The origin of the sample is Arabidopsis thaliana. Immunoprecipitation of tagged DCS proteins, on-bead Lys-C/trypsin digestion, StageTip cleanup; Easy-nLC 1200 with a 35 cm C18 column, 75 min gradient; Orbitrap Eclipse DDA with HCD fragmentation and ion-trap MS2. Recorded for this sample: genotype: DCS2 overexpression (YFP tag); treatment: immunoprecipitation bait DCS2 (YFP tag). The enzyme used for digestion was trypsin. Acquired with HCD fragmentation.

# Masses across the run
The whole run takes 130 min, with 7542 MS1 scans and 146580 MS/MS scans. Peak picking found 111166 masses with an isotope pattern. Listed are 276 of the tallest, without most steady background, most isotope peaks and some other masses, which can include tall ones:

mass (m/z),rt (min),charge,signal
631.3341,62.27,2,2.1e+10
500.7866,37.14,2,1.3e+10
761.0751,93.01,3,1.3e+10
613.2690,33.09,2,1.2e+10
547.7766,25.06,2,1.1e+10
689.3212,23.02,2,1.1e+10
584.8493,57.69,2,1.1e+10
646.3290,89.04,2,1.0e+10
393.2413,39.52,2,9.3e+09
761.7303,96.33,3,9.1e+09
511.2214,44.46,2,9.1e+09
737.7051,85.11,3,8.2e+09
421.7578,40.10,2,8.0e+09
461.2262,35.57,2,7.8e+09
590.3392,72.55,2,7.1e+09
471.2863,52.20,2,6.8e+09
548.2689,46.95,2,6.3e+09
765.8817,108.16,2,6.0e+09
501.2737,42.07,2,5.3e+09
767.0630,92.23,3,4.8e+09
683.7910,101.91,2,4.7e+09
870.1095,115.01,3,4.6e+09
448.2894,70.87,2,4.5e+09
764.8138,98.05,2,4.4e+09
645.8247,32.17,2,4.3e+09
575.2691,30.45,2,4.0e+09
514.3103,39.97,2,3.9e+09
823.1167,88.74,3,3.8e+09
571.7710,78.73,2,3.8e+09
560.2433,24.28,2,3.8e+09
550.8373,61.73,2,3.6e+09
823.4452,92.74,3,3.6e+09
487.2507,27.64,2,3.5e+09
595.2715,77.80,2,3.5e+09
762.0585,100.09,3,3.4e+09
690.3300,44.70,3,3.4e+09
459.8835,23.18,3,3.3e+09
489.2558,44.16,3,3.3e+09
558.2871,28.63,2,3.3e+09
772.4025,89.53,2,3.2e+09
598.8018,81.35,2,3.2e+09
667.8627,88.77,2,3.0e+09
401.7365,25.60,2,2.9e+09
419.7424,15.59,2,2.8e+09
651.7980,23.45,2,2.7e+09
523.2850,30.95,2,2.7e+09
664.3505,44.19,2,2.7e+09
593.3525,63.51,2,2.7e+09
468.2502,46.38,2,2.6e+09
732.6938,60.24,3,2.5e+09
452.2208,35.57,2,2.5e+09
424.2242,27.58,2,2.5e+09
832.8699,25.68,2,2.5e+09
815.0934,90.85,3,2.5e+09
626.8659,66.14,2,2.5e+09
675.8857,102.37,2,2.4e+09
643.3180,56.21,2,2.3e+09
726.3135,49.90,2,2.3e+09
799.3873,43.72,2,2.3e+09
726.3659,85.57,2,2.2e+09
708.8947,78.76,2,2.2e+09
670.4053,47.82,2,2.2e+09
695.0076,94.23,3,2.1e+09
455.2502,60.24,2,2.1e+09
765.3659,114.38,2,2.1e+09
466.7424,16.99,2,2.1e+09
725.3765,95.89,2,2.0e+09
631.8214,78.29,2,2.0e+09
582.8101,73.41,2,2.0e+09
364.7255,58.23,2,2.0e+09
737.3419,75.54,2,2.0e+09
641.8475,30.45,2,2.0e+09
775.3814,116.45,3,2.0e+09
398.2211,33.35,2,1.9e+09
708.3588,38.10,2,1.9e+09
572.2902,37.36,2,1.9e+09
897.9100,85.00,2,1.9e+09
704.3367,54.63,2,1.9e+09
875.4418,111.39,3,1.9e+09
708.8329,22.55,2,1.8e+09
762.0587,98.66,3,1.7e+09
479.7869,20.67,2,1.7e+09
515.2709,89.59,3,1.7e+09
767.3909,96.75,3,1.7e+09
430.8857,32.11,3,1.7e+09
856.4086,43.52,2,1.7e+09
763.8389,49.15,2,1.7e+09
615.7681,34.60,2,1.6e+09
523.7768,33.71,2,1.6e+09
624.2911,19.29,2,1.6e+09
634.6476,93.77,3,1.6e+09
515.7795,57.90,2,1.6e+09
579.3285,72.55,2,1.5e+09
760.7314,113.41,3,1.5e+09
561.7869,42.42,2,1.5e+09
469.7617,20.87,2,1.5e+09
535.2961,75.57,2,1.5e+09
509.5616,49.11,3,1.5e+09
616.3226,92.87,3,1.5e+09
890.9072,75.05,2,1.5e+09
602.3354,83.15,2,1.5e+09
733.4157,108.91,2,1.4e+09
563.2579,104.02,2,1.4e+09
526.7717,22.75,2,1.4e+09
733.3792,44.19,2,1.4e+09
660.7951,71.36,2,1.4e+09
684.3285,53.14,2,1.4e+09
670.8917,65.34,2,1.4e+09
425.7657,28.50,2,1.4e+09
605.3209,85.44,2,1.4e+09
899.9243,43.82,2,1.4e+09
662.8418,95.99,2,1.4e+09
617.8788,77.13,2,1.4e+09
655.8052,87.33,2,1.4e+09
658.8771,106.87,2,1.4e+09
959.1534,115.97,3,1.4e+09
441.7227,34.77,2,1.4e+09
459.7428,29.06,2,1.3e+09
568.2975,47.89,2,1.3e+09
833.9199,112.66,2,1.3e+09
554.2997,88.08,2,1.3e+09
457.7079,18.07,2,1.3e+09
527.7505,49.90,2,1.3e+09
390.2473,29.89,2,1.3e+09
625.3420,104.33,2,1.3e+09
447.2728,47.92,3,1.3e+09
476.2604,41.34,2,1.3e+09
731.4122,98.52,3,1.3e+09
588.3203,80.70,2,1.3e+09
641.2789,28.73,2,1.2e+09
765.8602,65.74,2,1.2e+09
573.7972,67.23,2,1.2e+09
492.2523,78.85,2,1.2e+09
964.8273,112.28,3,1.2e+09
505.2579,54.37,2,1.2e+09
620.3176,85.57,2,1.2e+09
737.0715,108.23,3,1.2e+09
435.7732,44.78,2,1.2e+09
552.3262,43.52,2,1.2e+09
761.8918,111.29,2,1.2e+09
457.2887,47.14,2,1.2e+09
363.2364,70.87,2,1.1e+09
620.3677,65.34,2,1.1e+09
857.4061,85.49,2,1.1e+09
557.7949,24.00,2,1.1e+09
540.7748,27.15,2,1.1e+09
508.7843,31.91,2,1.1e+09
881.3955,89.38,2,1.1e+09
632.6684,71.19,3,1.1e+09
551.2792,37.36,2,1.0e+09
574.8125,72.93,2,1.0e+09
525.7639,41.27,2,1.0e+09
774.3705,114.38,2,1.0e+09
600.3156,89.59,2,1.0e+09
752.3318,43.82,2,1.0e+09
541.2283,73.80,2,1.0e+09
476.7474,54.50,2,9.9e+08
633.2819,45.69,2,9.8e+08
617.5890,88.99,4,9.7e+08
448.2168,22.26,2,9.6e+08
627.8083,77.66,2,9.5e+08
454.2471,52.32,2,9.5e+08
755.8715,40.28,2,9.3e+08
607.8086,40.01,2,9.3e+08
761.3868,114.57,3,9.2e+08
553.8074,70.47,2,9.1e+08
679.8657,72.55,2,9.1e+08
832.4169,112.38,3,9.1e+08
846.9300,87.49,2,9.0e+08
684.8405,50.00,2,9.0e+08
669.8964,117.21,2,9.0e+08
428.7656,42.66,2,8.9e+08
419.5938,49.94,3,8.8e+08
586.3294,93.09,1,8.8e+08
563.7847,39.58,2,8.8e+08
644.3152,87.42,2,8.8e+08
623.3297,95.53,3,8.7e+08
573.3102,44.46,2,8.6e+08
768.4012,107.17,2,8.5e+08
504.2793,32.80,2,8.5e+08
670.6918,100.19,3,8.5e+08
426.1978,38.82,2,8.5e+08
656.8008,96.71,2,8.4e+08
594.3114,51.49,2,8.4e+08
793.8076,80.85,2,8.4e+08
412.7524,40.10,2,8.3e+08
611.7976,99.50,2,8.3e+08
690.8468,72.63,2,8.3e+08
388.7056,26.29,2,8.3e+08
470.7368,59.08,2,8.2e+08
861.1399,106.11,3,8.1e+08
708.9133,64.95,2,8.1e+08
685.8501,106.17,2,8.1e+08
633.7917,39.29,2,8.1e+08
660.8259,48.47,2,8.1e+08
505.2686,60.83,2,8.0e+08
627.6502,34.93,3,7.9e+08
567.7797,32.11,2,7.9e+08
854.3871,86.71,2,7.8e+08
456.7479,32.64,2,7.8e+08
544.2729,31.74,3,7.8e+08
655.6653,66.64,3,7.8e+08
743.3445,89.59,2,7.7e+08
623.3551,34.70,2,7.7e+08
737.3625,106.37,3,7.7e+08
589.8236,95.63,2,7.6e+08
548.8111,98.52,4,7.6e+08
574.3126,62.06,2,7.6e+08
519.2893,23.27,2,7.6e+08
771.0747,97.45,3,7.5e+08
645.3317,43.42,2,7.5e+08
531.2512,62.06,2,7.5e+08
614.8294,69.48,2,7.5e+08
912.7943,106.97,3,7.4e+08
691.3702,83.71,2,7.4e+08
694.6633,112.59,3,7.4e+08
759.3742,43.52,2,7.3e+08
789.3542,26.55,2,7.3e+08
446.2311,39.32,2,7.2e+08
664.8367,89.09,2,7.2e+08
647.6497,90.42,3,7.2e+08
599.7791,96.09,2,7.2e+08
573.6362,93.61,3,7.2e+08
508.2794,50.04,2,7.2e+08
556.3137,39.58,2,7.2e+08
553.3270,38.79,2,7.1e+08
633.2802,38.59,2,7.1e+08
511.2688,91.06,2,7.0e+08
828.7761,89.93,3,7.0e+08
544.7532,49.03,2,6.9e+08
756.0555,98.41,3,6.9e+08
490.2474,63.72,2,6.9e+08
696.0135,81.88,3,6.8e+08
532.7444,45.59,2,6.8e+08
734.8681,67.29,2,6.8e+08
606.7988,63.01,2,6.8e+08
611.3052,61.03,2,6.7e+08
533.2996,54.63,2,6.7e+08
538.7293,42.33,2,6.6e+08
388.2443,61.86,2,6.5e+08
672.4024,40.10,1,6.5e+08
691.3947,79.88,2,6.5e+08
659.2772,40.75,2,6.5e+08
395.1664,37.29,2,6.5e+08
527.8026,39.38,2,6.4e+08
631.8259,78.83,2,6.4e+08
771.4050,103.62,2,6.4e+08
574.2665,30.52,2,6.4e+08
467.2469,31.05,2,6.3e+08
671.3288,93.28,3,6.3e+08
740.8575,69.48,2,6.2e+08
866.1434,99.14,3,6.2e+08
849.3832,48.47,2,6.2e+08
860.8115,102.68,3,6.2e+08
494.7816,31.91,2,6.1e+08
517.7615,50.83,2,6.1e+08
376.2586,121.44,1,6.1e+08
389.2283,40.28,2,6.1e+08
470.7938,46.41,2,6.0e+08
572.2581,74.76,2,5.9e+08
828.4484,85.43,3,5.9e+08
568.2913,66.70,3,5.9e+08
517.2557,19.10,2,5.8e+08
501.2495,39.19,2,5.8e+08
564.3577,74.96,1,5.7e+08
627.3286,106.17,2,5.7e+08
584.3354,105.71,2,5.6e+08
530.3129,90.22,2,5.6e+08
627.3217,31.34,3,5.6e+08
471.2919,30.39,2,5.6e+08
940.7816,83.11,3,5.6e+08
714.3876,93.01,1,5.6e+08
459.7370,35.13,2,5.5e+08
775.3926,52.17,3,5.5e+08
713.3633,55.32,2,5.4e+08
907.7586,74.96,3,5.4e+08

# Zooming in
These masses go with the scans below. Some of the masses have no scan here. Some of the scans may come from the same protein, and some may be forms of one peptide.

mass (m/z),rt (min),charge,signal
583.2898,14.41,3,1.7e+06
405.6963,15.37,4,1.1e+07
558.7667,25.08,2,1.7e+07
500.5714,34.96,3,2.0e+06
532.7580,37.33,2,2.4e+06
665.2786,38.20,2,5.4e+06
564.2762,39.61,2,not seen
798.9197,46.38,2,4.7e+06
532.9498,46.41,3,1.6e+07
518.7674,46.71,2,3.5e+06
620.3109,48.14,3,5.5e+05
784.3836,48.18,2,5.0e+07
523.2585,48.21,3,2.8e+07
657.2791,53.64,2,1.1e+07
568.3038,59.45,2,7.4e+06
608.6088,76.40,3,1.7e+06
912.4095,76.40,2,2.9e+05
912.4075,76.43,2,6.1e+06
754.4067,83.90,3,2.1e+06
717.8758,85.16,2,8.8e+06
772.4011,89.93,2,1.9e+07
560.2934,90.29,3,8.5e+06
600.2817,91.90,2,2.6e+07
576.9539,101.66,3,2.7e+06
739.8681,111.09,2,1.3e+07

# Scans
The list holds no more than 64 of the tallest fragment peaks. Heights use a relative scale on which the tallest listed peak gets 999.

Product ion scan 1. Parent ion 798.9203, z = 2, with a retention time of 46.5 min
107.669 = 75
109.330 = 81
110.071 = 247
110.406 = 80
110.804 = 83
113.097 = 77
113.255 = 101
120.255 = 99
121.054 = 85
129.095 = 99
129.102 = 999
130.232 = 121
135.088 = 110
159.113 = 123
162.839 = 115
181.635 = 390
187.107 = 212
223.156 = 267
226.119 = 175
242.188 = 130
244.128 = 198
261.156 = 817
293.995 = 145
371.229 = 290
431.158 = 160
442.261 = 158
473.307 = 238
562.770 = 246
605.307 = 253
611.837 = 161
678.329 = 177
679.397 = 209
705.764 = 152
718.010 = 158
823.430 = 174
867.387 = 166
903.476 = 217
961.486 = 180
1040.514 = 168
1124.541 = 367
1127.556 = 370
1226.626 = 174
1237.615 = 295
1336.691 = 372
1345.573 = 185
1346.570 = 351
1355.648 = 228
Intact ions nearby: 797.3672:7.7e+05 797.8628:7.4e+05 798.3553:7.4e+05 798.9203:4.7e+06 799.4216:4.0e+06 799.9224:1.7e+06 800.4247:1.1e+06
Plausible peptides:
1) IKEVSHEWDLVNK, 0.99
Assigned peaks:
m/z 129.102: y1-H2O
m/z 261.156: y2
m/z 1336.691: b11
m/z 1127.556: y9
m/z 1124.541: b9
m/z 1237.615: b10
m/z 371.229: b3
m/z 605.307: y10-NH3 2+
m/z 110.071: Imm-H
m/z 562.770: b9 2+
m/z 473.307: y4
m/z 1355.648: y11
m/z 187.107: int. VS
m/z 244.128: y2-NH3
m/z 678.329: y11 2+
m/z 823.430: b7
m/z 1226.626: y10
m/z 1040.514: y8
m/z 431.158: int. EWD
m/z 242.188: b2
m/z 159.113: int. VS-CO

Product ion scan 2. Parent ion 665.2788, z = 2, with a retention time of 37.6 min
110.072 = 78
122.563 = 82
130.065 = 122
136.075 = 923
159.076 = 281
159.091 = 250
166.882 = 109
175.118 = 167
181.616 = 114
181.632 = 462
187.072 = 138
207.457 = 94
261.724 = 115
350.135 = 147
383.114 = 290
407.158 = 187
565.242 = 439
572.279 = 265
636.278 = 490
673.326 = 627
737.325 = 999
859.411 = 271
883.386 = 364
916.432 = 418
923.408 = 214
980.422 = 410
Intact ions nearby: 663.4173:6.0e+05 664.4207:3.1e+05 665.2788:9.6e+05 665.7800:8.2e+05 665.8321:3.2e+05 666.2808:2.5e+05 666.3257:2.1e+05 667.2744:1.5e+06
Plausible peptides:
1) GEYGWTANM(+15.99)ER, 0.99
Assigned peaks:
m/z 737.325: y6
m/z 136.075: Imm-Y
m/z 673.326: y6-CH4SO
m/z 636.278: y5
m/z 565.242: y4
m/z 916.432: y8-CH4SO
m/z 980.422: y8
m/z 159.076: a2
m/z 859.411: y7-CH4SO
m/z 572.279: y5-CH4SO
m/z 159.091: Imm-W
m/z 923.408: y7
m/z 407.158: b4
m/z 175.118: y1
m/z 350.135: b3
m/z 187.072: b2

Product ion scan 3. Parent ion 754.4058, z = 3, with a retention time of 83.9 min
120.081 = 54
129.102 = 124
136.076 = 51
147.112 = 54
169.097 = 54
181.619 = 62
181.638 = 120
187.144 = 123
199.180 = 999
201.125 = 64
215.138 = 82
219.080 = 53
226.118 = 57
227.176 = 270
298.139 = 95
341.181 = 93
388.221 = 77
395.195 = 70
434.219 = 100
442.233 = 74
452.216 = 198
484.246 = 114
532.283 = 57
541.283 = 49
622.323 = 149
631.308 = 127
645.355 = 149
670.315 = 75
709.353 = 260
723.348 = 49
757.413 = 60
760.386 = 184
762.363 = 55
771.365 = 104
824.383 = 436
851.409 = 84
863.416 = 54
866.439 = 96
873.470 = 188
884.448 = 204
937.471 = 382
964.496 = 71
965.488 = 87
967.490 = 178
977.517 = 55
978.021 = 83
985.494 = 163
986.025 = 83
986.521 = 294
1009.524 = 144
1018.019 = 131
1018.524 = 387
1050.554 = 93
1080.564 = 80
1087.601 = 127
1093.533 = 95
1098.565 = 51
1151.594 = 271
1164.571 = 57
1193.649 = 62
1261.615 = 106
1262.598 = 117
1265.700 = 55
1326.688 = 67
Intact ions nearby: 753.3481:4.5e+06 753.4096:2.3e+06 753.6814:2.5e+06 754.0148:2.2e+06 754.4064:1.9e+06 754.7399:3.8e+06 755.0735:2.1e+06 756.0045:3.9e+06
Plausible peptides:
1) IIPDKTNNTLTIIDSGIGM(+15.99)TK, 0.99
Assigned peaks:
m/z 199.180: a2
m/z 824.383: y8
m/z 937.471: y9
m/z 1151.594: y11
m/z 227.176: b2
m/z 709.353: y7
m/z 452.216: y4
m/z 873.470: y9-CH4SO
m/z 760.386: y8-CH4SO
m/z 645.355: y7-CH4SO
m/z 622.323: y6
m/z 1018.019: y19 2+
m/z 1087.601: y11-CH4SO
m/z 129.102: y1-H2O
m/z 187.144: int. TL-CO
m/z 341.181: int. PDK
m/z 1050.554: y10
m/z 986.025: y19-CH4SO 2+
m/z 215.138: int. TL
m/z 388.221: y4-CH4SO
m/z 670.315: int. PDKTNN
m/z 395.195: y3
m/z 1193.649: b11-H2O
m/z 147.112: y1

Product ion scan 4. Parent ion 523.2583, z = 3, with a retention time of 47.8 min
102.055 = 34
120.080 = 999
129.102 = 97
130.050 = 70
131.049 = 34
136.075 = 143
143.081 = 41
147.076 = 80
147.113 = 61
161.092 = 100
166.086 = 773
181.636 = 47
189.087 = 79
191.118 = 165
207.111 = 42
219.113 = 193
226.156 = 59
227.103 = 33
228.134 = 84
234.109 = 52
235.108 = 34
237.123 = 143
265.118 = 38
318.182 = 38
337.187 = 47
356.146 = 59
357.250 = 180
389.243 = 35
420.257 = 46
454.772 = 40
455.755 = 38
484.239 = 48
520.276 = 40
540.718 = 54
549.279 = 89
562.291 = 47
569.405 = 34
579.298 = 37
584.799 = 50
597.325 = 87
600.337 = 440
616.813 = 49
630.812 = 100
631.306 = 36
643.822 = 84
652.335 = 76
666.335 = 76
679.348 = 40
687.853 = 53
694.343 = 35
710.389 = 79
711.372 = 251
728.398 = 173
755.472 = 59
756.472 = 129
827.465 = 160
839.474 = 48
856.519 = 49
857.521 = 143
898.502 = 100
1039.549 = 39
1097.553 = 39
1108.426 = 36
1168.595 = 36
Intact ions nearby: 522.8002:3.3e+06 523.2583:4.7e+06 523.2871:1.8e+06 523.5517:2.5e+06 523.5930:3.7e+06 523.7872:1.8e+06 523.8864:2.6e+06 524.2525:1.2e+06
Plausible peptides:
1) KPEEINKEEYAAF, 0.99
Assigned peaks:
m/z 120.080: Imm-F
m/z 166.086: y1
m/z 711.372: b6
m/z 219.113: y2-H2O
m/z 136.075: Imm-Y
m/z 237.123: y2
m/z 630.812: b10 2+
m/z 549.279: b9 2+
m/z 597.325: b5
m/z 228.134: int. IN
m/z 666.335: b11 2+
m/z 356.146: int. PEE
m/z 226.156: b2
m/z 234.109: b4-NH3 2+
m/z 484.239: b4
m/z 839.474: b7
m/z 337.187: b3-H2O
m/z 207.111: int. YA-CO
m/z 143.081: int. AA
m/z 1097.553: b9
m/z 694.343: b6-NH3
m/z 235.108: int. YA
m/z 102.055: Imm-E
m/z 227.103: int. PE

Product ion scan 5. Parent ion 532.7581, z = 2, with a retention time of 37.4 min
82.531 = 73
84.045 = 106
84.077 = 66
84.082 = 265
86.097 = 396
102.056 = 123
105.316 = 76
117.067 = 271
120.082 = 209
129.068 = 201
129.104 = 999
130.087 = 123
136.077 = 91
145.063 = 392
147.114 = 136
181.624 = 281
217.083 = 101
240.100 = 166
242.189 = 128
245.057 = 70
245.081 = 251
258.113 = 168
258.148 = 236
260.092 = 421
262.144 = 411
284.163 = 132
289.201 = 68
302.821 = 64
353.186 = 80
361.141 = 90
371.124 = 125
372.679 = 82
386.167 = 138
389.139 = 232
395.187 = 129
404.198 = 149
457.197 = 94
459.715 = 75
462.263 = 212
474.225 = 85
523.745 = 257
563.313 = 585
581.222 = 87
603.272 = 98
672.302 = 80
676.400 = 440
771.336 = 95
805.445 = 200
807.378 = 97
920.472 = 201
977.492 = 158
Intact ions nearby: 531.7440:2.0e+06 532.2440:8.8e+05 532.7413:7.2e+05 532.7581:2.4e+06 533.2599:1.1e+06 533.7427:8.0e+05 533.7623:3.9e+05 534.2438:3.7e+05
Plausible peptides:
1) SGDELTSLKD, 0.99
Assigned peaks:
m/z 563.313: y5
m/z 676.400: y6
m/z 260.092: b3
m/z 262.144: y2
m/z 86.097: Imm-L/I
m/z 145.063: b2
m/z 117.067: a2
m/z 84.082: Imm-K-NH3
m/z 245.081: int. DE
m/z 389.139: b4
m/z 462.263: y4
m/z 920.472: y8
m/z 805.445: y7
m/z 977.492: y9
m/z 242.189: int. LK
m/z 371.124: b4-H2O
m/z 102.056: Imm-E
m/z 84.045: Imm-E-H2O
m/z 603.272: b6
m/z 361.141: a4

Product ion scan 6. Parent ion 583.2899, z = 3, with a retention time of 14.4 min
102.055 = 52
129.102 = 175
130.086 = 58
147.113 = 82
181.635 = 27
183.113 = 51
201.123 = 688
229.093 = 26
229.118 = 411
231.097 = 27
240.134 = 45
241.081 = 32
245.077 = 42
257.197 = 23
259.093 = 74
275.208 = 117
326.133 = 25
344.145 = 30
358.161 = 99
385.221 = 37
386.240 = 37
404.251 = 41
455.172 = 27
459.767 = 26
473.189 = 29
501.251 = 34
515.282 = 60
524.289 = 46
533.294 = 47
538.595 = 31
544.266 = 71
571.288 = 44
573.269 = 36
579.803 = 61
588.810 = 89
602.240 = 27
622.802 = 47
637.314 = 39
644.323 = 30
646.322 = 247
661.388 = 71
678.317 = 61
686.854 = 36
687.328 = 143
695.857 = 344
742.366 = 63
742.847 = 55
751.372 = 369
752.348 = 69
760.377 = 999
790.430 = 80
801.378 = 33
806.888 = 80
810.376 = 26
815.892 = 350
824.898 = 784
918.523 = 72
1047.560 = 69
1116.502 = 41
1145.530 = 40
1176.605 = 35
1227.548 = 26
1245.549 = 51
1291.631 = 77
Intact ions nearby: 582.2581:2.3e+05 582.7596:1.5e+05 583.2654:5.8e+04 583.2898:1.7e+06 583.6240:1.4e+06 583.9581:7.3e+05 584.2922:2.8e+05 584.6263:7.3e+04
Plausible peptides:
1) VEEVDEEKEKEEKK, 0.99
Assigned peaks:
m/z 760.377: y12 2+
m/z 824.898: y13 2+
m/z 201.123: a2
m/z 229.118: b2
m/z 751.372: y12-H2O 2+
m/z 815.892: y13-H2O 2+
m/z 695.857: y11 2+
m/z 646.322: y10 2+
m/z 129.102: y1-H2O
m/z 275.208: y2
m/z 358.161: b3
m/z 588.810: y9 2+
m/z 147.113: y1
m/z 790.430: y6
m/z 1291.631: y10
m/z 259.093: int. EE
m/z 918.523: y7
m/z 661.388: y5
m/z 1047.560: y8
m/z 579.803: y9-H2O 2+
m/z 515.282: y4-H2O
m/z 130.086: y1-NH3
m/z 102.055: Imm-E
m/z 533.294: y4
m/z 524.289: y8 2+
m/z 245.077: int. DE
m/z 404.251: y3
m/z 637.314: y10-H2O 2+
m/z 386.240: y3-H2O
m/z 686.854: y11-H2O 2+
m/z 1176.605: y9
m/z 801.378: b13 2+
m/z 241.081: int. EE-H2O
m/z 344.145: int. EVD
m/z 473.189: int. EEVD
m/z 231.097: int. EE-CO
m/z 459.767: y7 2+
m/z 326.133: int. EVD-H2O
m/z 257.197: y2-H2O

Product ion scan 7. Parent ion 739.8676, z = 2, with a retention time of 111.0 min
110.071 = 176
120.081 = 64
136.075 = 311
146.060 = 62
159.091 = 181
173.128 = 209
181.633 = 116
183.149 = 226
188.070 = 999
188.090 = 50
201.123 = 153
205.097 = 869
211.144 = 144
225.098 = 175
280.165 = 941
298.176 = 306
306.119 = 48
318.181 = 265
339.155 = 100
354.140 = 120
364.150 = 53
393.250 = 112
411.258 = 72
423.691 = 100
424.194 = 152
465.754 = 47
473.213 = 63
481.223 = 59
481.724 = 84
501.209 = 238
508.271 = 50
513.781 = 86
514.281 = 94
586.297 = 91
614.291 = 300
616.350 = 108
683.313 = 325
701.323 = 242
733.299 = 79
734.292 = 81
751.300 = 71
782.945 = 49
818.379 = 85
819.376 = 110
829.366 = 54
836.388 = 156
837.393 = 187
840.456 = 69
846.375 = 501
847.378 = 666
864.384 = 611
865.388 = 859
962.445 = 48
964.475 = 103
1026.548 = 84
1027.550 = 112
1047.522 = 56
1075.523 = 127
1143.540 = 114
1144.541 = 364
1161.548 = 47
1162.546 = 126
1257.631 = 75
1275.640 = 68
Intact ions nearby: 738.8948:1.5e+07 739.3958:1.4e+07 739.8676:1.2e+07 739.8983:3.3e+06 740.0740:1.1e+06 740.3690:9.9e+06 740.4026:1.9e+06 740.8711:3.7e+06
Plausible peptides:
1) HSEFISYPISLW, 0.99
Assigned peaks:
m/z 280.165: int. PIS-H2O
m/z 205.097: y1
m/z 864.384: b7
m/z 846.375: b7-H2O
m/z 683.313: b6-H2O
m/z 136.075: Imm-Y
m/z 298.176: int. PIS
m/z 614.291: b5
m/z 318.181: y2
m/z 701.323: b6
m/z 501.209: b4
m/z 159.091: Imm-W
m/z 110.071: Imm-H
m/z 225.098: b2
m/z 836.388: a7
m/z 354.140: b3
m/z 1143.540: b10-H2O
m/z 423.691: b7-H2O 2+
m/z 586.297: a5
m/z 411.258: int. PISL
m/z 120.081: Imm-F
m/z 473.213: a4
m/z 481.223: b8 2+
m/z 364.150: int. SEF
m/z 1161.548: b10

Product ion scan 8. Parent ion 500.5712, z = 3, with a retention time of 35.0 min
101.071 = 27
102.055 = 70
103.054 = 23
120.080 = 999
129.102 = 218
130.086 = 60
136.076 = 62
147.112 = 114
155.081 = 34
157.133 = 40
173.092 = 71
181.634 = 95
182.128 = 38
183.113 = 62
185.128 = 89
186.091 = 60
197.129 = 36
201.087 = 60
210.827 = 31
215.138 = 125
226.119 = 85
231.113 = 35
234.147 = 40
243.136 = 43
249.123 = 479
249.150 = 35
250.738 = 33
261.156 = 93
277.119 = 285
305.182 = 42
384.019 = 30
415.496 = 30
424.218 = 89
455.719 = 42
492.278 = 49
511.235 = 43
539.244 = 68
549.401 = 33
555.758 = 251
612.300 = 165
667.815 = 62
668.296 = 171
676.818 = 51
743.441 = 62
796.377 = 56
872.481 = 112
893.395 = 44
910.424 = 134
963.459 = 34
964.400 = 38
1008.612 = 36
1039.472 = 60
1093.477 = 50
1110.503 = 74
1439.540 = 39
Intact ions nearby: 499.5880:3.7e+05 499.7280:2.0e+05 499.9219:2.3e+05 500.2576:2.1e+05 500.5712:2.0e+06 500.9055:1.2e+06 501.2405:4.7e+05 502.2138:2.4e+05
Plausible peptides:
1) FEIAENKEDYNK, 0.99
Assigned peaks:
m/z 120.080: Imm-F
m/z 249.123: a2
m/z 277.119: b2
m/z 555.758: y9 2+
m/z 129.102: y1-H2O
m/z 668.296: y5
m/z 612.300: y10 2+
m/z 910.424: y7
m/z 215.138: int. EI-CO
m/z 147.112: y1
m/z 261.156: y2
m/z 424.218: y3
m/z 185.128: int. IA
m/z 1110.503: y9
m/z 173.092: int. AE-CO
m/z 102.055: Imm-E
m/z 539.244: y4
m/z 136.076: Imm-Y
m/z 667.815: y11-H2O 2+
m/z 201.087: int. AE
m/z 130.086: y1-NH3
m/z 1039.472: y8
m/z 796.377: y6
m/z 676.818: y11 2+
m/z 1093.477: y9-NH3
m/z 893.395: y7-NH3
m/z 511.235: y8-H2O 2+
m/z 243.136: int. EI
m/z 455.719: y7 2+
m/z 157.133: int. IA-CO

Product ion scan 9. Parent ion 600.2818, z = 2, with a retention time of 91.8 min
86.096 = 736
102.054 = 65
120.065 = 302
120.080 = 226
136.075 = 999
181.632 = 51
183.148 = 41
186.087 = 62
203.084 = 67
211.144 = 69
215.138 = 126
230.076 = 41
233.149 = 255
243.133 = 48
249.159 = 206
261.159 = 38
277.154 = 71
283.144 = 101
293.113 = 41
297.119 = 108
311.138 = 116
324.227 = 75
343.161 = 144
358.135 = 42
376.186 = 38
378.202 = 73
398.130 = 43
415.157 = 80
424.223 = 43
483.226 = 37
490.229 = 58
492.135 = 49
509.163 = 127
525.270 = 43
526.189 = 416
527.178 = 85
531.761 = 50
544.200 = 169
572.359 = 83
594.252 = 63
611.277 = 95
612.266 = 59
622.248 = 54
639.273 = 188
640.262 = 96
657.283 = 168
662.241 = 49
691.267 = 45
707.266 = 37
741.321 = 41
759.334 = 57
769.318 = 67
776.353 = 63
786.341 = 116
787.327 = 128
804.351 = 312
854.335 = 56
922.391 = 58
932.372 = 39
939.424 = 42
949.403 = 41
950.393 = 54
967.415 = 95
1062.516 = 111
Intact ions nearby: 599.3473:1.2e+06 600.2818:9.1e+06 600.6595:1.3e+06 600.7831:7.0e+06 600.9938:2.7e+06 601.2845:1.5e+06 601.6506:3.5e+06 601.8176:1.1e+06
Plausible peptides:
1) EGQNDIFYIT, 0.99
Assigned peaks:
m/z 136.075: Imm-Y
m/z 86.096: Imm-L/I
m/z 526.189: b5-H2O
m/z 804.351: b7
m/z 120.065: y1
m/z 233.149: y2
m/z 120.080: Imm-F
m/z 249.159: int. YI-CO
m/z 639.273: b6-H2O
m/z 544.200: b5
m/z 657.283: b6
m/z 343.161: int. NDI
m/z 787.327: b7-NH3
m/z 215.138: y2-H2O
m/z 786.341: b7-H2O
m/z 311.138: int. FY
m/z 297.119: b3-H2O
m/z 283.144: int. FY-CO
m/z 640.262: b6-NH3
m/z 967.415: b8
m/z 527.178: b5-NH3
m/z 415.157: int. GQND
m/z 378.202: y3-H2O
m/z 277.154: int. YI
m/z 102.054: a1
m/z 776.353: a7
m/z 186.087: int. GQ
m/z 490.229: int. NDIF
m/z 950.393: b8-NH3
m/z 525.270: y4-H2O
m/z 424.223: int. IFY
m/z 358.135: int. QND
m/z 939.424: a8
m/z 949.403: b8-H2O
m/z 230.076: int. ND
m/z 261.159: int. IF
m/z 376.186: int. DIF

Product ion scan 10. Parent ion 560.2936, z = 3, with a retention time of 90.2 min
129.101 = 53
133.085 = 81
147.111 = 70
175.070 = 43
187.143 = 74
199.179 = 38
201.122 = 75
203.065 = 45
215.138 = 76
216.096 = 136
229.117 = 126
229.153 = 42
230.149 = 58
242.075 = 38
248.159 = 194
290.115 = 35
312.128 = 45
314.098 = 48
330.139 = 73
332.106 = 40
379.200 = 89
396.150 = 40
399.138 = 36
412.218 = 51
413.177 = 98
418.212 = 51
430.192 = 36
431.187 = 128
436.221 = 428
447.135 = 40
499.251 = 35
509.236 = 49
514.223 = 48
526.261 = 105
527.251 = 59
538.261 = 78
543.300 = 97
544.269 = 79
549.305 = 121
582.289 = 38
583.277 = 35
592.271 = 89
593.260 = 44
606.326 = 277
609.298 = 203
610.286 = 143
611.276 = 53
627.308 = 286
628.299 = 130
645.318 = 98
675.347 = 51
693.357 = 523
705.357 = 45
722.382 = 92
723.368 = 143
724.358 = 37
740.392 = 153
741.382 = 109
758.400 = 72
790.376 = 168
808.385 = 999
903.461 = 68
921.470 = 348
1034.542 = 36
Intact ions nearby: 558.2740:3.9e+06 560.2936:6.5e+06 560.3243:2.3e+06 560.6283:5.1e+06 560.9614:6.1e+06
Plausible peptides:
1) TNNTLTIIDSGIGMTK, 0.99
Assigned peaks:
m/z 808.385: y8
m/z 693.357: y7
m/z 436.221: y4
m/z 921.470: y9
m/z 627.308: b6-H2O
m/z 606.326: y6
m/z 248.159: y2
m/z 790.376: y8-H2O
m/z 740.392: b7-H2O
m/z 216.096: b2
m/z 431.187: b4
m/z 229.117: int. ID
m/z 549.305: y5
m/z 741.382: b7-NH3
m/z 526.261: b5-H2O
m/z 413.177: b4-H2O
m/z 645.318: b6
m/z 379.200: y3
m/z 544.269: b5
m/z 215.138: int. TL
m/z 201.122: int. ID-CO
m/z 187.143: int. TL-CO
m/z 330.139: b3
m/z 758.400: b7
m/z 147.111: y1
m/z 903.461: y9-H2O
m/z 527.251: b5-NH3
m/z 230.149: y2-H2O
m/z 129.101: y1-H2O
m/z 675.347: y7-H2O
m/z 418.212: y4-H2O
m/z 203.065: int. DS
m/z 312.128: b3-H2O
m/z 175.070: int. DS-CO
m/z 1034.542: y10
m/z 290.115: int. GMT

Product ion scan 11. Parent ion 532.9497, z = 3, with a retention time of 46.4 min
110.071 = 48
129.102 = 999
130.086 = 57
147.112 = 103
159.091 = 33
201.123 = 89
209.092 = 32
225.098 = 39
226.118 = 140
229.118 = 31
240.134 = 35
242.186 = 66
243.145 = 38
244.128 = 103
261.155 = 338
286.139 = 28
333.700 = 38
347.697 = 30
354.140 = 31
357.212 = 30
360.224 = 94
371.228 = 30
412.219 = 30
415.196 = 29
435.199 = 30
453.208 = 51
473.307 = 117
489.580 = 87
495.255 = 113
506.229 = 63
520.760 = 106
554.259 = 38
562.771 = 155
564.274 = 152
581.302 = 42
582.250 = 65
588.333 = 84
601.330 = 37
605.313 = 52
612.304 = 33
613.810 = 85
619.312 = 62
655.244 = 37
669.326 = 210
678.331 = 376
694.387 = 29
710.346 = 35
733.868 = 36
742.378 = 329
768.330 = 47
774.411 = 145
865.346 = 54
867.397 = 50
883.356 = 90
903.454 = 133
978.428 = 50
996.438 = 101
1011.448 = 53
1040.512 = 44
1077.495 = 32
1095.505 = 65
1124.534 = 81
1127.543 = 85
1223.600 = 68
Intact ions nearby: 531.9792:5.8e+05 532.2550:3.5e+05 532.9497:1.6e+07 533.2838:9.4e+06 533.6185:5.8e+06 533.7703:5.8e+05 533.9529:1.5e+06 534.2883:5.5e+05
Same neutral mass as scan 1, in a different charge state and at about the same time. The peaks in common include scan 1's b3, b9, b9 2+, y2, y4, y8, y9 and y11 2+.
Plausible peptides:
1) IKEVSHEWDLVNK, 0.99
Assigned peaks:
m/z 129.102: y1-H2O
m/z 678.331: y11 2+
m/z 261.155: y2
m/z 742.378: y12 2+
m/z 669.326: y11-H2O 2+
m/z 562.771: b9 2+
m/z 564.274: y9 2+
m/z 774.411: y6
m/z 903.454: y7
m/z 473.307: y4
m/z 495.255: y12 3+
m/z 520.760: y8 2+
m/z 244.128: y2-NH3
m/z 147.112: y1
m/z 360.224: y3
m/z 201.123: int. EV-CO
m/z 613.810: y10 2+
m/z 1127.543: y9
m/z 588.333: y5
m/z 1124.534: b9
m/z 242.186: b2
m/z 619.312: b10 2+
m/z 130.086: y1-NH3
m/z 453.208: int. EVSH
m/z 110.071: Imm-H
m/z 1040.512: y8
m/z 225.098: int. SH
m/z 243.145: y2-H2O
m/z 554.259: b9-NH3 2+
m/z 733.868: y12-NH3 2+
m/z 159.091: Imm-W
m/z 354.140: int. SHE
m/z 229.118: int. EV
m/z 412.219: b7 2+
m/z 371.228: b3
m/z 347.697: b6 2+
m/z 357.212: int. KEV
m/z 415.196: int. WDL
m/z 694.387: b6

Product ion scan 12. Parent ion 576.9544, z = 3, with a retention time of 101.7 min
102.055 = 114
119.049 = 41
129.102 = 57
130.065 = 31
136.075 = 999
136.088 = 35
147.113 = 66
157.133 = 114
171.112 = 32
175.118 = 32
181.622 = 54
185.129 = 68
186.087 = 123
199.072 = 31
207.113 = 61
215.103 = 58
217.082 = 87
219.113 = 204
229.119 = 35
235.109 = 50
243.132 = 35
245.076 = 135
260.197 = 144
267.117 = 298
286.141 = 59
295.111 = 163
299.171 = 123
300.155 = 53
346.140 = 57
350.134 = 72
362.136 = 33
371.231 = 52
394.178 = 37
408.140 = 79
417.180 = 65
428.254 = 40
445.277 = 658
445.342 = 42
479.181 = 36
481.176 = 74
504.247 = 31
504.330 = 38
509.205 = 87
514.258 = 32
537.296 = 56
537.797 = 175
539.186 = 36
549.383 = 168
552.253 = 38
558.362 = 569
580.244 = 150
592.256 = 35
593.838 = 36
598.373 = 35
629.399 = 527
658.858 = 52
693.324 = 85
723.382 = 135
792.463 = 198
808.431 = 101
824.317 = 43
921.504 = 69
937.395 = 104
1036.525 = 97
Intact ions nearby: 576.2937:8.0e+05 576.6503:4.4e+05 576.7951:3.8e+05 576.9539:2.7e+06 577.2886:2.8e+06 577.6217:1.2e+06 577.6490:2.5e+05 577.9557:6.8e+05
Plausible peptides:
1) YMVDAIDEYAIGQLK, 0.99
Assigned peaks:
m/z 136.075: Imm-Y
m/z 445.277: y4
m/z 558.362: y5
m/z 629.399: y6
m/z 267.117: a2
m/z 792.463: y7
m/z 295.111: b2
m/z 580.244: b5
m/z 260.197: y2
m/z 245.076: int. DE
m/z 186.087: int. GQ
m/z 299.171: int. IGQ
m/z 157.133: int. AI-CO
m/z 102.055: Imm-E
m/z 937.395: b8
m/z 1036.525: y9
m/z 217.082: int. DE-CO
m/z 509.205: b4
m/z 693.324: b6
m/z 408.140: int. DEY
m/z 921.504: y8
m/z 185.129: int. AI
m/z 147.113: y1
m/z 417.180: int. MVDA
m/z 207.113: int. YA-CO
m/z 286.141: int. VDA
m/z 215.103: int. VD
m/z 129.102: y1-H2O
m/z 346.140: int. MVD
m/z 300.155: int. DAI
m/z 371.231: y3-NH3
m/z 235.109: int. YA
m/z 428.254: y4-NH3
m/z 394.178: b3
m/z 229.119: int. ID
m/z 171.112: int. IG

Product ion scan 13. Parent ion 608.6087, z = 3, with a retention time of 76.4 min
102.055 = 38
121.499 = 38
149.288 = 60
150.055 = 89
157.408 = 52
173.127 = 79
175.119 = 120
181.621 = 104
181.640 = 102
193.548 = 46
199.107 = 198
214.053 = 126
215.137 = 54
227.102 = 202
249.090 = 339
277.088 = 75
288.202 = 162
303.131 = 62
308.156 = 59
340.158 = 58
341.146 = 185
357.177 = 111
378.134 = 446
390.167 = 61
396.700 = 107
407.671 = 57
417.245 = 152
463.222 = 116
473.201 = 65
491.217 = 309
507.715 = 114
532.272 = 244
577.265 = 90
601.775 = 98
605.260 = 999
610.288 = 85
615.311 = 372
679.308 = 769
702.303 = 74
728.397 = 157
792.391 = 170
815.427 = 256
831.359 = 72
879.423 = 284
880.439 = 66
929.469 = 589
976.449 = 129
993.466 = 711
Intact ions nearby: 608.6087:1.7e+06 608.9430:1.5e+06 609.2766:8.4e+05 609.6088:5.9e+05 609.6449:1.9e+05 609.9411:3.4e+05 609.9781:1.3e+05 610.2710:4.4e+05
Plausible peptides:
1) TM(+15.99)EINPENSIM(+15.99)DELR, 0.99
Assigned peaks:
m/z 605.260: b5
m/z 679.308: y5
m/z 993.466: y8
m/z 929.469: y8-CH4SO
m/z 378.134: b3
m/z 615.311: y5-CH4SO
m/z 249.090: b2
m/z 491.217: b4
m/z 879.423: y7
m/z 815.427: y7-CH4SO
m/z 532.272: y4
m/z 227.102: int. PE
m/z 199.107: int. PE-CO
m/z 341.146: int. NPE
m/z 792.391: y6
m/z 288.202: y2
m/z 728.397: y6-CH4SO
m/z 417.245: y3
m/z 976.449: y8-NH3
m/z 175.119: y1
m/z 463.222: a4
m/z 357.177: int. EIN
m/z 396.700: y6 2+
m/z 601.775: y10-NH3 2+
m/z 577.265: a5
m/z 610.288: y10 2+
m/z 277.088: int. M(+15.99)E
m/z 831.359: b7
m/z 473.201: b4-H2O
m/z 390.167: int. M(+15.99)EI
m/z 308.156: y5-CH4SO 2+
m/z 340.158: y5 2+
m/z 102.055: Imm-E

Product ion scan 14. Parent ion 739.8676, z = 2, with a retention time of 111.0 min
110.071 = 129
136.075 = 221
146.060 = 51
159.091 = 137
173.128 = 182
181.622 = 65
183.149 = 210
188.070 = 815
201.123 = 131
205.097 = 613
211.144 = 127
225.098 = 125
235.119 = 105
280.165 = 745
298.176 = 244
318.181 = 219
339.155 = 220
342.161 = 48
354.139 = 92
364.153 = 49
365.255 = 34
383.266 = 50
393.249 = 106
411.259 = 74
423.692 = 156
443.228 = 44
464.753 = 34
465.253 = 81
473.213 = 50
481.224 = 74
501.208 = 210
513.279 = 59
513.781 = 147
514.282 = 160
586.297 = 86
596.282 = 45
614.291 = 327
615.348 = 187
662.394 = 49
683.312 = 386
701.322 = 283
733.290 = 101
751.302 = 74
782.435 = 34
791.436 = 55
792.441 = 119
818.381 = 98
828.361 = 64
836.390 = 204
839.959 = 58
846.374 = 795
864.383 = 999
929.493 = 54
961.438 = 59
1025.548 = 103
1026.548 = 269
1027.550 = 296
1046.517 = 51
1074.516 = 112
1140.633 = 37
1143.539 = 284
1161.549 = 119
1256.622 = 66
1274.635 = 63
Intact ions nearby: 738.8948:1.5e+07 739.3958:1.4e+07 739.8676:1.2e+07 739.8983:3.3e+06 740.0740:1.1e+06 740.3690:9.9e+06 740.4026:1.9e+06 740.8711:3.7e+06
The same precursor as scan 7 and at about the same time. Shared peaks include scan 7's b4, b5, b6, b7, b8 2+, b10, y1 and y2.
Plausible peptides:
1) HSEFISYPISLW, 0.99
Assigned peaks:
m/z 864.383: b7
m/z 846.374: b7-H2O
m/z 280.165: int. PIS-H2O
m/z 205.097: y1
m/z 683.312: b6-H2O
m/z 614.291: b5
m/z 1143.539: b10-H2O
m/z 701.322: b6
m/z 298.176: int. PIS
m/z 136.075: Imm-Y
m/z 318.181: y2
m/z 501.208: b4
m/z 183.149: int. PI-CO
m/z 836.390: a7
m/z 615.348: y5
m/z 173.128: int. IS-CO
m/z 423.692: b7-H2O 2+
m/z 159.091: Imm-W
m/z 201.123: int. IS
m/z 110.071: Imm-H
m/z 211.144: int. PI
m/z 225.098: b2
m/z 1161.549: b10
m/z 1074.516: b9
m/z 354.139: b3
m/z 586.297: a5
m/z 481.224: b8 2+
m/z 411.259: int. PISL
m/z 1256.622: b11-H2O
m/z 1274.635: b11
m/z 961.438: b8
m/z 473.213: a4
m/z 342.161: b6-H2O 2+
m/z 596.282: b5-H2O

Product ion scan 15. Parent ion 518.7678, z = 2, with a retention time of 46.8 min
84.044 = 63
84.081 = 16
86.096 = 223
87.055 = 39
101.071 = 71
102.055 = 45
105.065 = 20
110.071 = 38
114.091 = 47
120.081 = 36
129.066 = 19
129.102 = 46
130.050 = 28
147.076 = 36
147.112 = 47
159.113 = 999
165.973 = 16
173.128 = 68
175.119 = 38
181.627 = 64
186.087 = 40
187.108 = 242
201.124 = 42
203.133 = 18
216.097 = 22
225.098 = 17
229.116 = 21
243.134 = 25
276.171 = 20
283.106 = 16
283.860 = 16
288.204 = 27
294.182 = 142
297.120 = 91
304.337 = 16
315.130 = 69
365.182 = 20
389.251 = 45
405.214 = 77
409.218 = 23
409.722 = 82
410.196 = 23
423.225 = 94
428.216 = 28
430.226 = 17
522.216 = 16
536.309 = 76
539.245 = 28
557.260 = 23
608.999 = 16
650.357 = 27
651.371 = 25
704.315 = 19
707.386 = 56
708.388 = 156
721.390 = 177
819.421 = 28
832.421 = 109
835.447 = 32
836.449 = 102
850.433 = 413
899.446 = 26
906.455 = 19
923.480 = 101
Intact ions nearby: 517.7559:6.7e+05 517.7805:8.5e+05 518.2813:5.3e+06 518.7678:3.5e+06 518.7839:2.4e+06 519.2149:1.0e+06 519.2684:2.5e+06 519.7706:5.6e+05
Plausible peptides:
1) SVEGQLEFK, 0.99
Assigned peaks:
m/z 159.113: a2
m/z 850.433: y7
m/z 187.108: b2
m/z 86.096: Imm-L/I
m/z 721.390: y6
m/z 294.182: y2
m/z 832.421: y7-H2O
m/z 423.225: y3
m/z 297.120: int. EGQ-H2O
m/z 405.214: y3-H2O
m/z 536.309: y4
m/z 101.071: Imm-Q
m/z 315.130: int. EGQ
m/z 84.044: Imm-E-H2O
m/z 147.112: y1
m/z 129.102: y1-H2O
m/z 102.055: Imm-E
m/z 186.087: int. GQ
m/z 120.081: Imm-F
m/z 428.216: int. EGQL
m/z 243.134: int. LE
m/z 276.171: y2-H2O
m/z 84.081: Imm-K-NH3

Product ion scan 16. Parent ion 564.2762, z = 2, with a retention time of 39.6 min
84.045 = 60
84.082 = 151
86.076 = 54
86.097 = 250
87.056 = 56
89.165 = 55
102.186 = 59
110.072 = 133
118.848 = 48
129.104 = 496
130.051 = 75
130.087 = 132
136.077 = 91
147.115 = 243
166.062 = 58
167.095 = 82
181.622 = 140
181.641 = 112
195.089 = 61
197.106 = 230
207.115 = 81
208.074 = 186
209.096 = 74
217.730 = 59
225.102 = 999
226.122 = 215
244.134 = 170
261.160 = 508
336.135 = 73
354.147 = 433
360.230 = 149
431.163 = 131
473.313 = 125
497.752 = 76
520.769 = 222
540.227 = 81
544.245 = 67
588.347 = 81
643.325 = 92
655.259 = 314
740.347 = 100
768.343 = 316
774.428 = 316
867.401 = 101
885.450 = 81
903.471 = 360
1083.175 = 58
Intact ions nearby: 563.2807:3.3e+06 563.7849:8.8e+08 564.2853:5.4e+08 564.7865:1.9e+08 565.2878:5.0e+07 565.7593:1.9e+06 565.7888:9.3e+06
Against scan 1, the neutral mass is about 469.29 Da lighter. Recurring here: scan 1's y2 and y4. Shifted by that mass: scan 1's b7 to 354.147 (b3 here), b9 to 655.259 (b5 here), b10 to 768.343 (b6 here), b11 to 867.401 (b7 here).
Plausible peptides:
1) SHEWDLVNK, 0.99
Assigned peaks:
m/z 225.102: b2
m/z 261.160: y2
m/z 129.104: y1-H2O
m/z 354.147: b3
m/z 903.471: y7
m/z 768.343: b6
m/z 774.428: y6
m/z 655.259: b5
m/z 86.097: Imm-L/I
m/z 147.115: y1
m/z 197.106: a2
m/z 520.769: y8 2+
m/z 244.134: y2-NH3
m/z 84.082: Imm-K-NH3
m/z 360.230: y3
m/z 110.072: Imm-H
m/z 130.087: y1-NH3
m/z 431.163: int. EWD
m/z 473.313: y4
m/z 867.401: b7
m/z 740.347: a6
m/z 540.227: b4
m/z 588.347: y5
m/z 885.450: y7-H2O
m/z 336.135: b3-H2O
m/z 544.245: int. EWDL
m/z 84.045: Imm-E-H2O
m/z 87.056: Imm-N

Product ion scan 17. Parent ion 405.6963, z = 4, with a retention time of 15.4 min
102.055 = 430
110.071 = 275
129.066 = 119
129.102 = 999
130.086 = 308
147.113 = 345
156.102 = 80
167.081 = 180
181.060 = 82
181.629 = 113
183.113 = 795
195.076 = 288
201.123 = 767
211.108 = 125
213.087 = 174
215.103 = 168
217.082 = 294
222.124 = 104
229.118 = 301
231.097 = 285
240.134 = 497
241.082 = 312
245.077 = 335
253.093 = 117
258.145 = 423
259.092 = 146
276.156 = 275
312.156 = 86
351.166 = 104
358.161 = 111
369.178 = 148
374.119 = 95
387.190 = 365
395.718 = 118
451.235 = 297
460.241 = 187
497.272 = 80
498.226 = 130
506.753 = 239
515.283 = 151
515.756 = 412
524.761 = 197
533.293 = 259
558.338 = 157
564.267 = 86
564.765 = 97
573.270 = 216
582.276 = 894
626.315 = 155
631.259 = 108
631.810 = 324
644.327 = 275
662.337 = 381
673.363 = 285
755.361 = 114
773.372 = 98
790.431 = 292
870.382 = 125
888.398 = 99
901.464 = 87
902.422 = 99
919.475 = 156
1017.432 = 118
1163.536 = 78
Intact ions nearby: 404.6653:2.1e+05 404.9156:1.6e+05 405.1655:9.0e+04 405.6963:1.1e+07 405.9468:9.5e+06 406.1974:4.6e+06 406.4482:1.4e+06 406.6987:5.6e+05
Relative to scan 6, this peptide measures about 128.09 Da lighter. The peaks in common include scan 6's b2, b3 and y1. Shifted by that mass, divided by the ion's charge: that scan's y3 to 276.156 (y2 here), y5 to 533.293 (y4 here), y6 to 662.337 (y5 here), y7 to 790.431 (y6 here), y7 2+ to 395.718 (y6 2+ here).
Plausible peptides:
1) VEEVDEEKEKEEK, 0.99
Assigned peaks:
m/z 129.102: y1-H2O
m/z 582.276: y9 2+
m/z 201.123: a2
m/z 102.055: Imm-E
m/z 258.145: y2-H2O
m/z 515.756: y8-H2O 2+
m/z 662.337: y5
m/z 387.190: y3-H2O
m/z 147.113: y1
m/z 245.077: int. DE
m/z 631.810: y10 2+
m/z 241.082: int. EE-H2O
m/z 130.086: y1-NH3
m/z 229.118: b2
m/z 451.235: y7-H2O 2+
m/z 217.082: int. DE-CO
m/z 790.431: y6
m/z 231.097: int. EE-CO
m/z 276.156: y2
m/z 644.327: y5-H2O
m/z 533.293: y4
m/z 573.270: y9-H2O 2+
m/z 524.761: y8 2+
m/z 460.241: y7 2+
m/z 215.103: int. VD
m/z 919.475: y7
m/z 515.283: y4-H2O
m/z 259.092: int. EE
m/z 211.108: b2-H2O
m/z 395.718: y6 2+
m/z 358.161: b3
m/z 374.119: int. DEE
m/z 901.464: y7-H2O
m/z 1163.536: y9

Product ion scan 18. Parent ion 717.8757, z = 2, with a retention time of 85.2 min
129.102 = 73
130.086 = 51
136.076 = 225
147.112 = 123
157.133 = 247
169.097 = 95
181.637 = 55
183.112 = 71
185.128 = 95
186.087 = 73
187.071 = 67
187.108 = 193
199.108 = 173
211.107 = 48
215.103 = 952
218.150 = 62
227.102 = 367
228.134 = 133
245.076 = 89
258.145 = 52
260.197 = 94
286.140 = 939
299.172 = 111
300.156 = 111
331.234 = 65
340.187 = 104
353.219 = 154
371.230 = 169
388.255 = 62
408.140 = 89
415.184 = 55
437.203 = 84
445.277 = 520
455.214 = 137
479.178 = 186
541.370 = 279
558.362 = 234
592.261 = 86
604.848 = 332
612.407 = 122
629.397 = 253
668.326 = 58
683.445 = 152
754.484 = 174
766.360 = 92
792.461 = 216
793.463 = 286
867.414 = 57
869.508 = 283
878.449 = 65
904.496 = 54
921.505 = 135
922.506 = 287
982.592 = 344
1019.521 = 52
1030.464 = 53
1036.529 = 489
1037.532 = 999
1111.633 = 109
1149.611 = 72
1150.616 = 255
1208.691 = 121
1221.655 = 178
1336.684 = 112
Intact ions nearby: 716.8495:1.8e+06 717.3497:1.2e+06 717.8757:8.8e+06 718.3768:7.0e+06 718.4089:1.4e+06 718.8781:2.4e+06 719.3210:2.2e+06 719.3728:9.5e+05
Relative to scan 12, the neutral mass is about 294.10 Da lighter. Shared peaks include that scan's y1, y2, y4, y5, y6, y7, y8 and y9. Shifted by that mass: scan 12's b4 to 215.103 (b2 here), b5 to 286.140 (b3 here).
Plausible peptides:
1) VDAIDEYAIGQLK, 0.99
Assigned peaks:
m/z 215.103: b2
m/z 286.140: b3
m/z 445.277: y4
m/z 1036.529: y9
m/z 629.397: y6
m/z 157.133: int. AI-CO
m/z 558.362: y5
m/z 136.076: Imm-Y
m/z 792.461: y7
m/z 187.108: a2
m/z 479.178: int. DEYA
m/z 371.230: y3-NH3
m/z 921.505: y8
m/z 147.112: y1
m/z 299.172: int. IGQ
m/z 300.156: int. DAI
m/z 185.128: int. AI
m/z 260.197: y2
m/z 408.140: int. DEY
m/z 245.076: int. DE
m/z 186.087: int. GQ
m/z 129.102: y1-H2O
m/z 1149.611: y10
m/z 187.071: int. DA
m/z 388.255: y3
m/z 415.184: int. DAID
m/z 258.145: a3
m/z 130.086: y1-NH3

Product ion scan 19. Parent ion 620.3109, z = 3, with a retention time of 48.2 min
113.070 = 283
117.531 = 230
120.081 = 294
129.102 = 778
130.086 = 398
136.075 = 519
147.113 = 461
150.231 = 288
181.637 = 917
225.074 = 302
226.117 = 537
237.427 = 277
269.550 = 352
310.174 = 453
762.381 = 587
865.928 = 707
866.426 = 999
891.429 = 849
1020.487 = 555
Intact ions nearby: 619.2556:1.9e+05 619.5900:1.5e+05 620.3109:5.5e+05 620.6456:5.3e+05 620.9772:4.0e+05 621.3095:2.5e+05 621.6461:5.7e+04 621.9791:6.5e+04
Plausible peptides:
1) KPEEINKEEYAAFYK, 0.90
Assigned peaks:
m/z 866.426: y14 2+ isotope
m/z 891.429: y7
m/z 129.102: y1-H2O
m/z 865.928: y14 2+
m/z 762.381: y6
m/z 1020.487: y8
m/z 136.075: Imm-Y
m/z 147.113: y1
m/z 310.174: y2
m/z 130.086: y1-NH3
m/z 120.081: Imm-F

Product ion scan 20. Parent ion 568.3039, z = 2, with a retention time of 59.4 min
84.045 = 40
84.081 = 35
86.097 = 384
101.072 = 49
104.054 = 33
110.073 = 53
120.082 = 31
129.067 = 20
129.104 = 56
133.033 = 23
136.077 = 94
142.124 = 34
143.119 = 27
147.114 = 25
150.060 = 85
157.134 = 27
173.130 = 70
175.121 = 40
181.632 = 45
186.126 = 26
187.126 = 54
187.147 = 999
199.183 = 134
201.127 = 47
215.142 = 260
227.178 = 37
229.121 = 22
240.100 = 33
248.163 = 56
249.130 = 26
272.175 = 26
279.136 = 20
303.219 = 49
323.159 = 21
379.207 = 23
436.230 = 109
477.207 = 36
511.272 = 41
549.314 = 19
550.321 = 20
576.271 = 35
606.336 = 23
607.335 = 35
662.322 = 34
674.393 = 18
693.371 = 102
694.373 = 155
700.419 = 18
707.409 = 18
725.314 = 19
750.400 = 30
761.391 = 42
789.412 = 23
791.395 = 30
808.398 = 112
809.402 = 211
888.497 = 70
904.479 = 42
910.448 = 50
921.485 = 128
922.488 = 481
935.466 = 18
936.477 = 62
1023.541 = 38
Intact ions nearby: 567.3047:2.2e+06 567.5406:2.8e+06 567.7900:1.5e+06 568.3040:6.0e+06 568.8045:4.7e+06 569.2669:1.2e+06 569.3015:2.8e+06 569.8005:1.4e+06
Relative to scan 10, the neutral mass is about 543.27 Da lighter. Recurring here: that scan's y2, y3, y4, y5, y6, y7, y8 and y9.
Plausible peptides:
1) TIIDSGIGMTK, 0.99
Assigned peaks:
m/z 187.147: a2
m/z 86.097: Imm-L/I
m/z 215.142: b2
m/z 199.183: int. II-CO
m/z 921.485: y9
m/z 808.398: y8
m/z 436.230: y4
m/z 693.371: y7
m/z 129.104: y1-H2O
m/z 248.163: y2
m/z 201.127: int. ID-CO
m/z 227.178: int. II
m/z 84.081: Imm-K-NH3
m/z 104.054: Imm-M
m/z 147.114: y1
m/z 606.336: y6
m/z 379.207: y3
m/z 229.121: int. ID
m/z 549.314: y5

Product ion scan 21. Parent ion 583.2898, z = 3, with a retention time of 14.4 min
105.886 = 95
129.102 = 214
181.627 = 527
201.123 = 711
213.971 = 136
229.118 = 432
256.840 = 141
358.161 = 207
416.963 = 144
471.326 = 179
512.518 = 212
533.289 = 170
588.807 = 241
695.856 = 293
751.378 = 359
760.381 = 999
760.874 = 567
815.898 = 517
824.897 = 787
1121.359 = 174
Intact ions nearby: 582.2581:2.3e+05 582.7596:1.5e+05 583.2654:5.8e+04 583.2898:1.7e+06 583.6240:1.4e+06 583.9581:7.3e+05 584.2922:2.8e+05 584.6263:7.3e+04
Same precursor as scan 6 and at about the same time. The peaks in common include that scan's b2, b3, y4, y9 2+, y11 2+, y12 2+ and y13 2+.
Plausible peptides:
1) VEEVDEEKEKEEKK, 0.90
Assigned peaks:
m/z 760.381: y12 2+
m/z 824.897: y13 2+
m/z 201.123: a2
m/z 815.898: y13-H2O 2+
m/z 229.118: b2
m/z 751.378: y12-H2O 2+
m/z 695.856: y11 2+
m/z 588.807: y9 2+
m/z 129.102: y1-H2O
m/z 358.161: b3
m/z 533.289: y4

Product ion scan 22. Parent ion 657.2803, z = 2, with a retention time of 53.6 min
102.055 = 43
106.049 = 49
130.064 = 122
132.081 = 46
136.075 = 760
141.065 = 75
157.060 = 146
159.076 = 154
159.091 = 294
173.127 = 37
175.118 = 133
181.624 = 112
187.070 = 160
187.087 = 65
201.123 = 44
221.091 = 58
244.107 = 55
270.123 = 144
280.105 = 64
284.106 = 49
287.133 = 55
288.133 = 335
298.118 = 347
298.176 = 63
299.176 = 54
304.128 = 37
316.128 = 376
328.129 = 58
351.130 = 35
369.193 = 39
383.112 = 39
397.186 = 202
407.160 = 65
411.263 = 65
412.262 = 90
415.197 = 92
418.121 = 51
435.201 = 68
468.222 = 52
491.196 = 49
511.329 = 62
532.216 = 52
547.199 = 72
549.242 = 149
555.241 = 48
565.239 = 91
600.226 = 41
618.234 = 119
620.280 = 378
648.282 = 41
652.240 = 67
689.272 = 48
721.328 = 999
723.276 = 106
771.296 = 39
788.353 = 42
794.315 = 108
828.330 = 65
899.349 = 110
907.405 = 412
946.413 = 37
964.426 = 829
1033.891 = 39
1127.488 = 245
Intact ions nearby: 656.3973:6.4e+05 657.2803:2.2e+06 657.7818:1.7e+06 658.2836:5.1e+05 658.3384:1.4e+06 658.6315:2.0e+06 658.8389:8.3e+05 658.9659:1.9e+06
Relative to scan 2, this peptide measures about 16.00 Da lighter. Shared peaks include that scan's b2 and y1. Shifted by that mass: that scan's y4 to 549.242, y5 to 620.280, y6 to 721.328, y7 to 907.405, y8 to 964.426.
Plausible peptides:
1) GEYGWTANMER, 0.99
Assigned peaks:
m/z 721.328: y6
m/z 964.426: y8
m/z 136.075: Imm-Y
m/z 907.405: y7
m/z 620.280: y5
m/z 288.133: int. WT
m/z 159.091: Imm-W
m/z 1127.488: y9
m/z 187.070: b2
m/z 159.076: a2
m/z 549.242: y4
m/z 270.123: int. WT-H2O
m/z 175.118: y1
m/z 435.201: y3
m/z 221.091: int. YG
m/z 244.107: int. GW
m/z 287.133: y2-NH3
m/z 532.216: y4-NH3
m/z 555.241: y9-H2O 2+
m/z 102.055: Imm-E
m/z 946.413: y8-H2O

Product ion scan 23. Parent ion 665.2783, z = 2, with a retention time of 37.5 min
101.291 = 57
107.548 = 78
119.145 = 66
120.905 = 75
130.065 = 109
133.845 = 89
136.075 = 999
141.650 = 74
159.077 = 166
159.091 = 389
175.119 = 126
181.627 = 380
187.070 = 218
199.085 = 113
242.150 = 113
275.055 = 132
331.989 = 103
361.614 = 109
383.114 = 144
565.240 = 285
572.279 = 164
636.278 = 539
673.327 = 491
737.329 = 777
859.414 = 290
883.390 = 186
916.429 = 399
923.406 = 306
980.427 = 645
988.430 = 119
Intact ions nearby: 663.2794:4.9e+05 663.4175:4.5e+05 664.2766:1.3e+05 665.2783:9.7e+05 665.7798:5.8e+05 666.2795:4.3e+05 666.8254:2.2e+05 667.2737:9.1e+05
Same precursor as scan 2 and at about the same time. Shared peaks include scan 2's b2, y1, y4, y5, y6, y7 and y8.
Plausible peptides:
1) GEYGWTANM(+15.99)ER, 0.99
Assigned peaks:
m/z 136.075: Imm-Y
m/z 737.329: y6
m/z 980.427: y8
m/z 636.278: y5
m/z 673.327: y6-CH4SO
m/z 916.429: y8-CH4SO
m/z 159.091: Imm-W
m/z 923.406: y7
m/z 565.240: y4
m/z 187.070: b2
m/z 159.077: a2
m/z 572.279: y5-CH4SO
m/z 175.119: y1

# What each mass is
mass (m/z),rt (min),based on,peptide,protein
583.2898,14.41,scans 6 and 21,VEEVDEEKEKEEKK,HSP90-2 (or a close relative)
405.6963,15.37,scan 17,VEEVDEEKEKEEK,HSP90-2 (or a close relative)
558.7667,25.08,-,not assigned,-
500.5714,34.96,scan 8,FEIAENKEDYNK,HSP90-2 (or a close relative)
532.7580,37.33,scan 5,SGDELTSLKD,HSP90-2 (or a close relative)
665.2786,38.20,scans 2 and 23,GEYGWTANM(+15.99)ER,HSP90-2 (or a close relative)
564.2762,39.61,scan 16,SHEWDLVNK,HSP90-2 (or a close relative)
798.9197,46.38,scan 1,IKEVSHEWDLVNK,HSP90-2 (or a close relative)
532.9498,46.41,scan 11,IKEVSHEWDLVNK,HSP90-2 (or a close relative)
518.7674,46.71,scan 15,SVEGQLEFK,HSP90-2 (or a close relative)
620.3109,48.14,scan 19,KPEEINKEEYAAFYK,HSP90-2 (or a close relative)
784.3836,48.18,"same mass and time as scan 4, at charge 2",KPEEINKEEYAAF,HSP90-2 (or a close relative)
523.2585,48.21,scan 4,KPEEINKEEYAAF,HSP90-2 (or a close relative)
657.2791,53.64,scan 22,GEYGWTANMER,HSP90-2 (or a close relative)
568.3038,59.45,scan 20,TIIDSGIGMTK,HSP90-2 (or a close relative)
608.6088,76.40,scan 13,TM(+15.99)EINPENSIM(+15.99)DELR,HSP90-2 (or a close relative)
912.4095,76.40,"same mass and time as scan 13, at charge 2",TM(+15.99)EINPENSIM(+15.99)DELR,HSP90-2 (or a close relative)
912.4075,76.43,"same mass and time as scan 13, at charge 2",TM(+15.99)EINPENSIM(+15.99)DELR,HSP90-2 (or a close relative)
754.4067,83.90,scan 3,IIPDKTNNTLTIIDSGIGM(+15.99)TK,HSP90-2 (or a close relative)
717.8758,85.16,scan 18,VDAIDEYAIGQLK,HSP90-2 (or a close relative)
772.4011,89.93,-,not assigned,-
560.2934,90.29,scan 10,TNNTLTIIDSGIGMTK,HSP90-2 (or a close relative)
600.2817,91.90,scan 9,EGQNDIFYIT,HSP90-2 (or a close relative)
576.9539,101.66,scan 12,YMVDAIDEYAIGQLK,HSP90-2 (or a close relative)
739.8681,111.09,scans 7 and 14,HSEFISYPISLW,HSP90-2 (or a close relative)

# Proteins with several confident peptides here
- Scans 1, 2, 3, 4, 5, 6, 7, 8, 9, 10, 11, 12, 13, 14, 15, 16, 17, 18, 19, 20, 21, 22 and 23: 18 peptides of Heat shock protein 90-2 (HSP90-2, P55737). These scans cover residues 67-87, 198-209, 234-247, 251-263, 271-285, 301-309, 396-407, 441-450, 457-466, 491-505, 573-583 and 604-618 of its 699 residues. Each could also come from a close relative.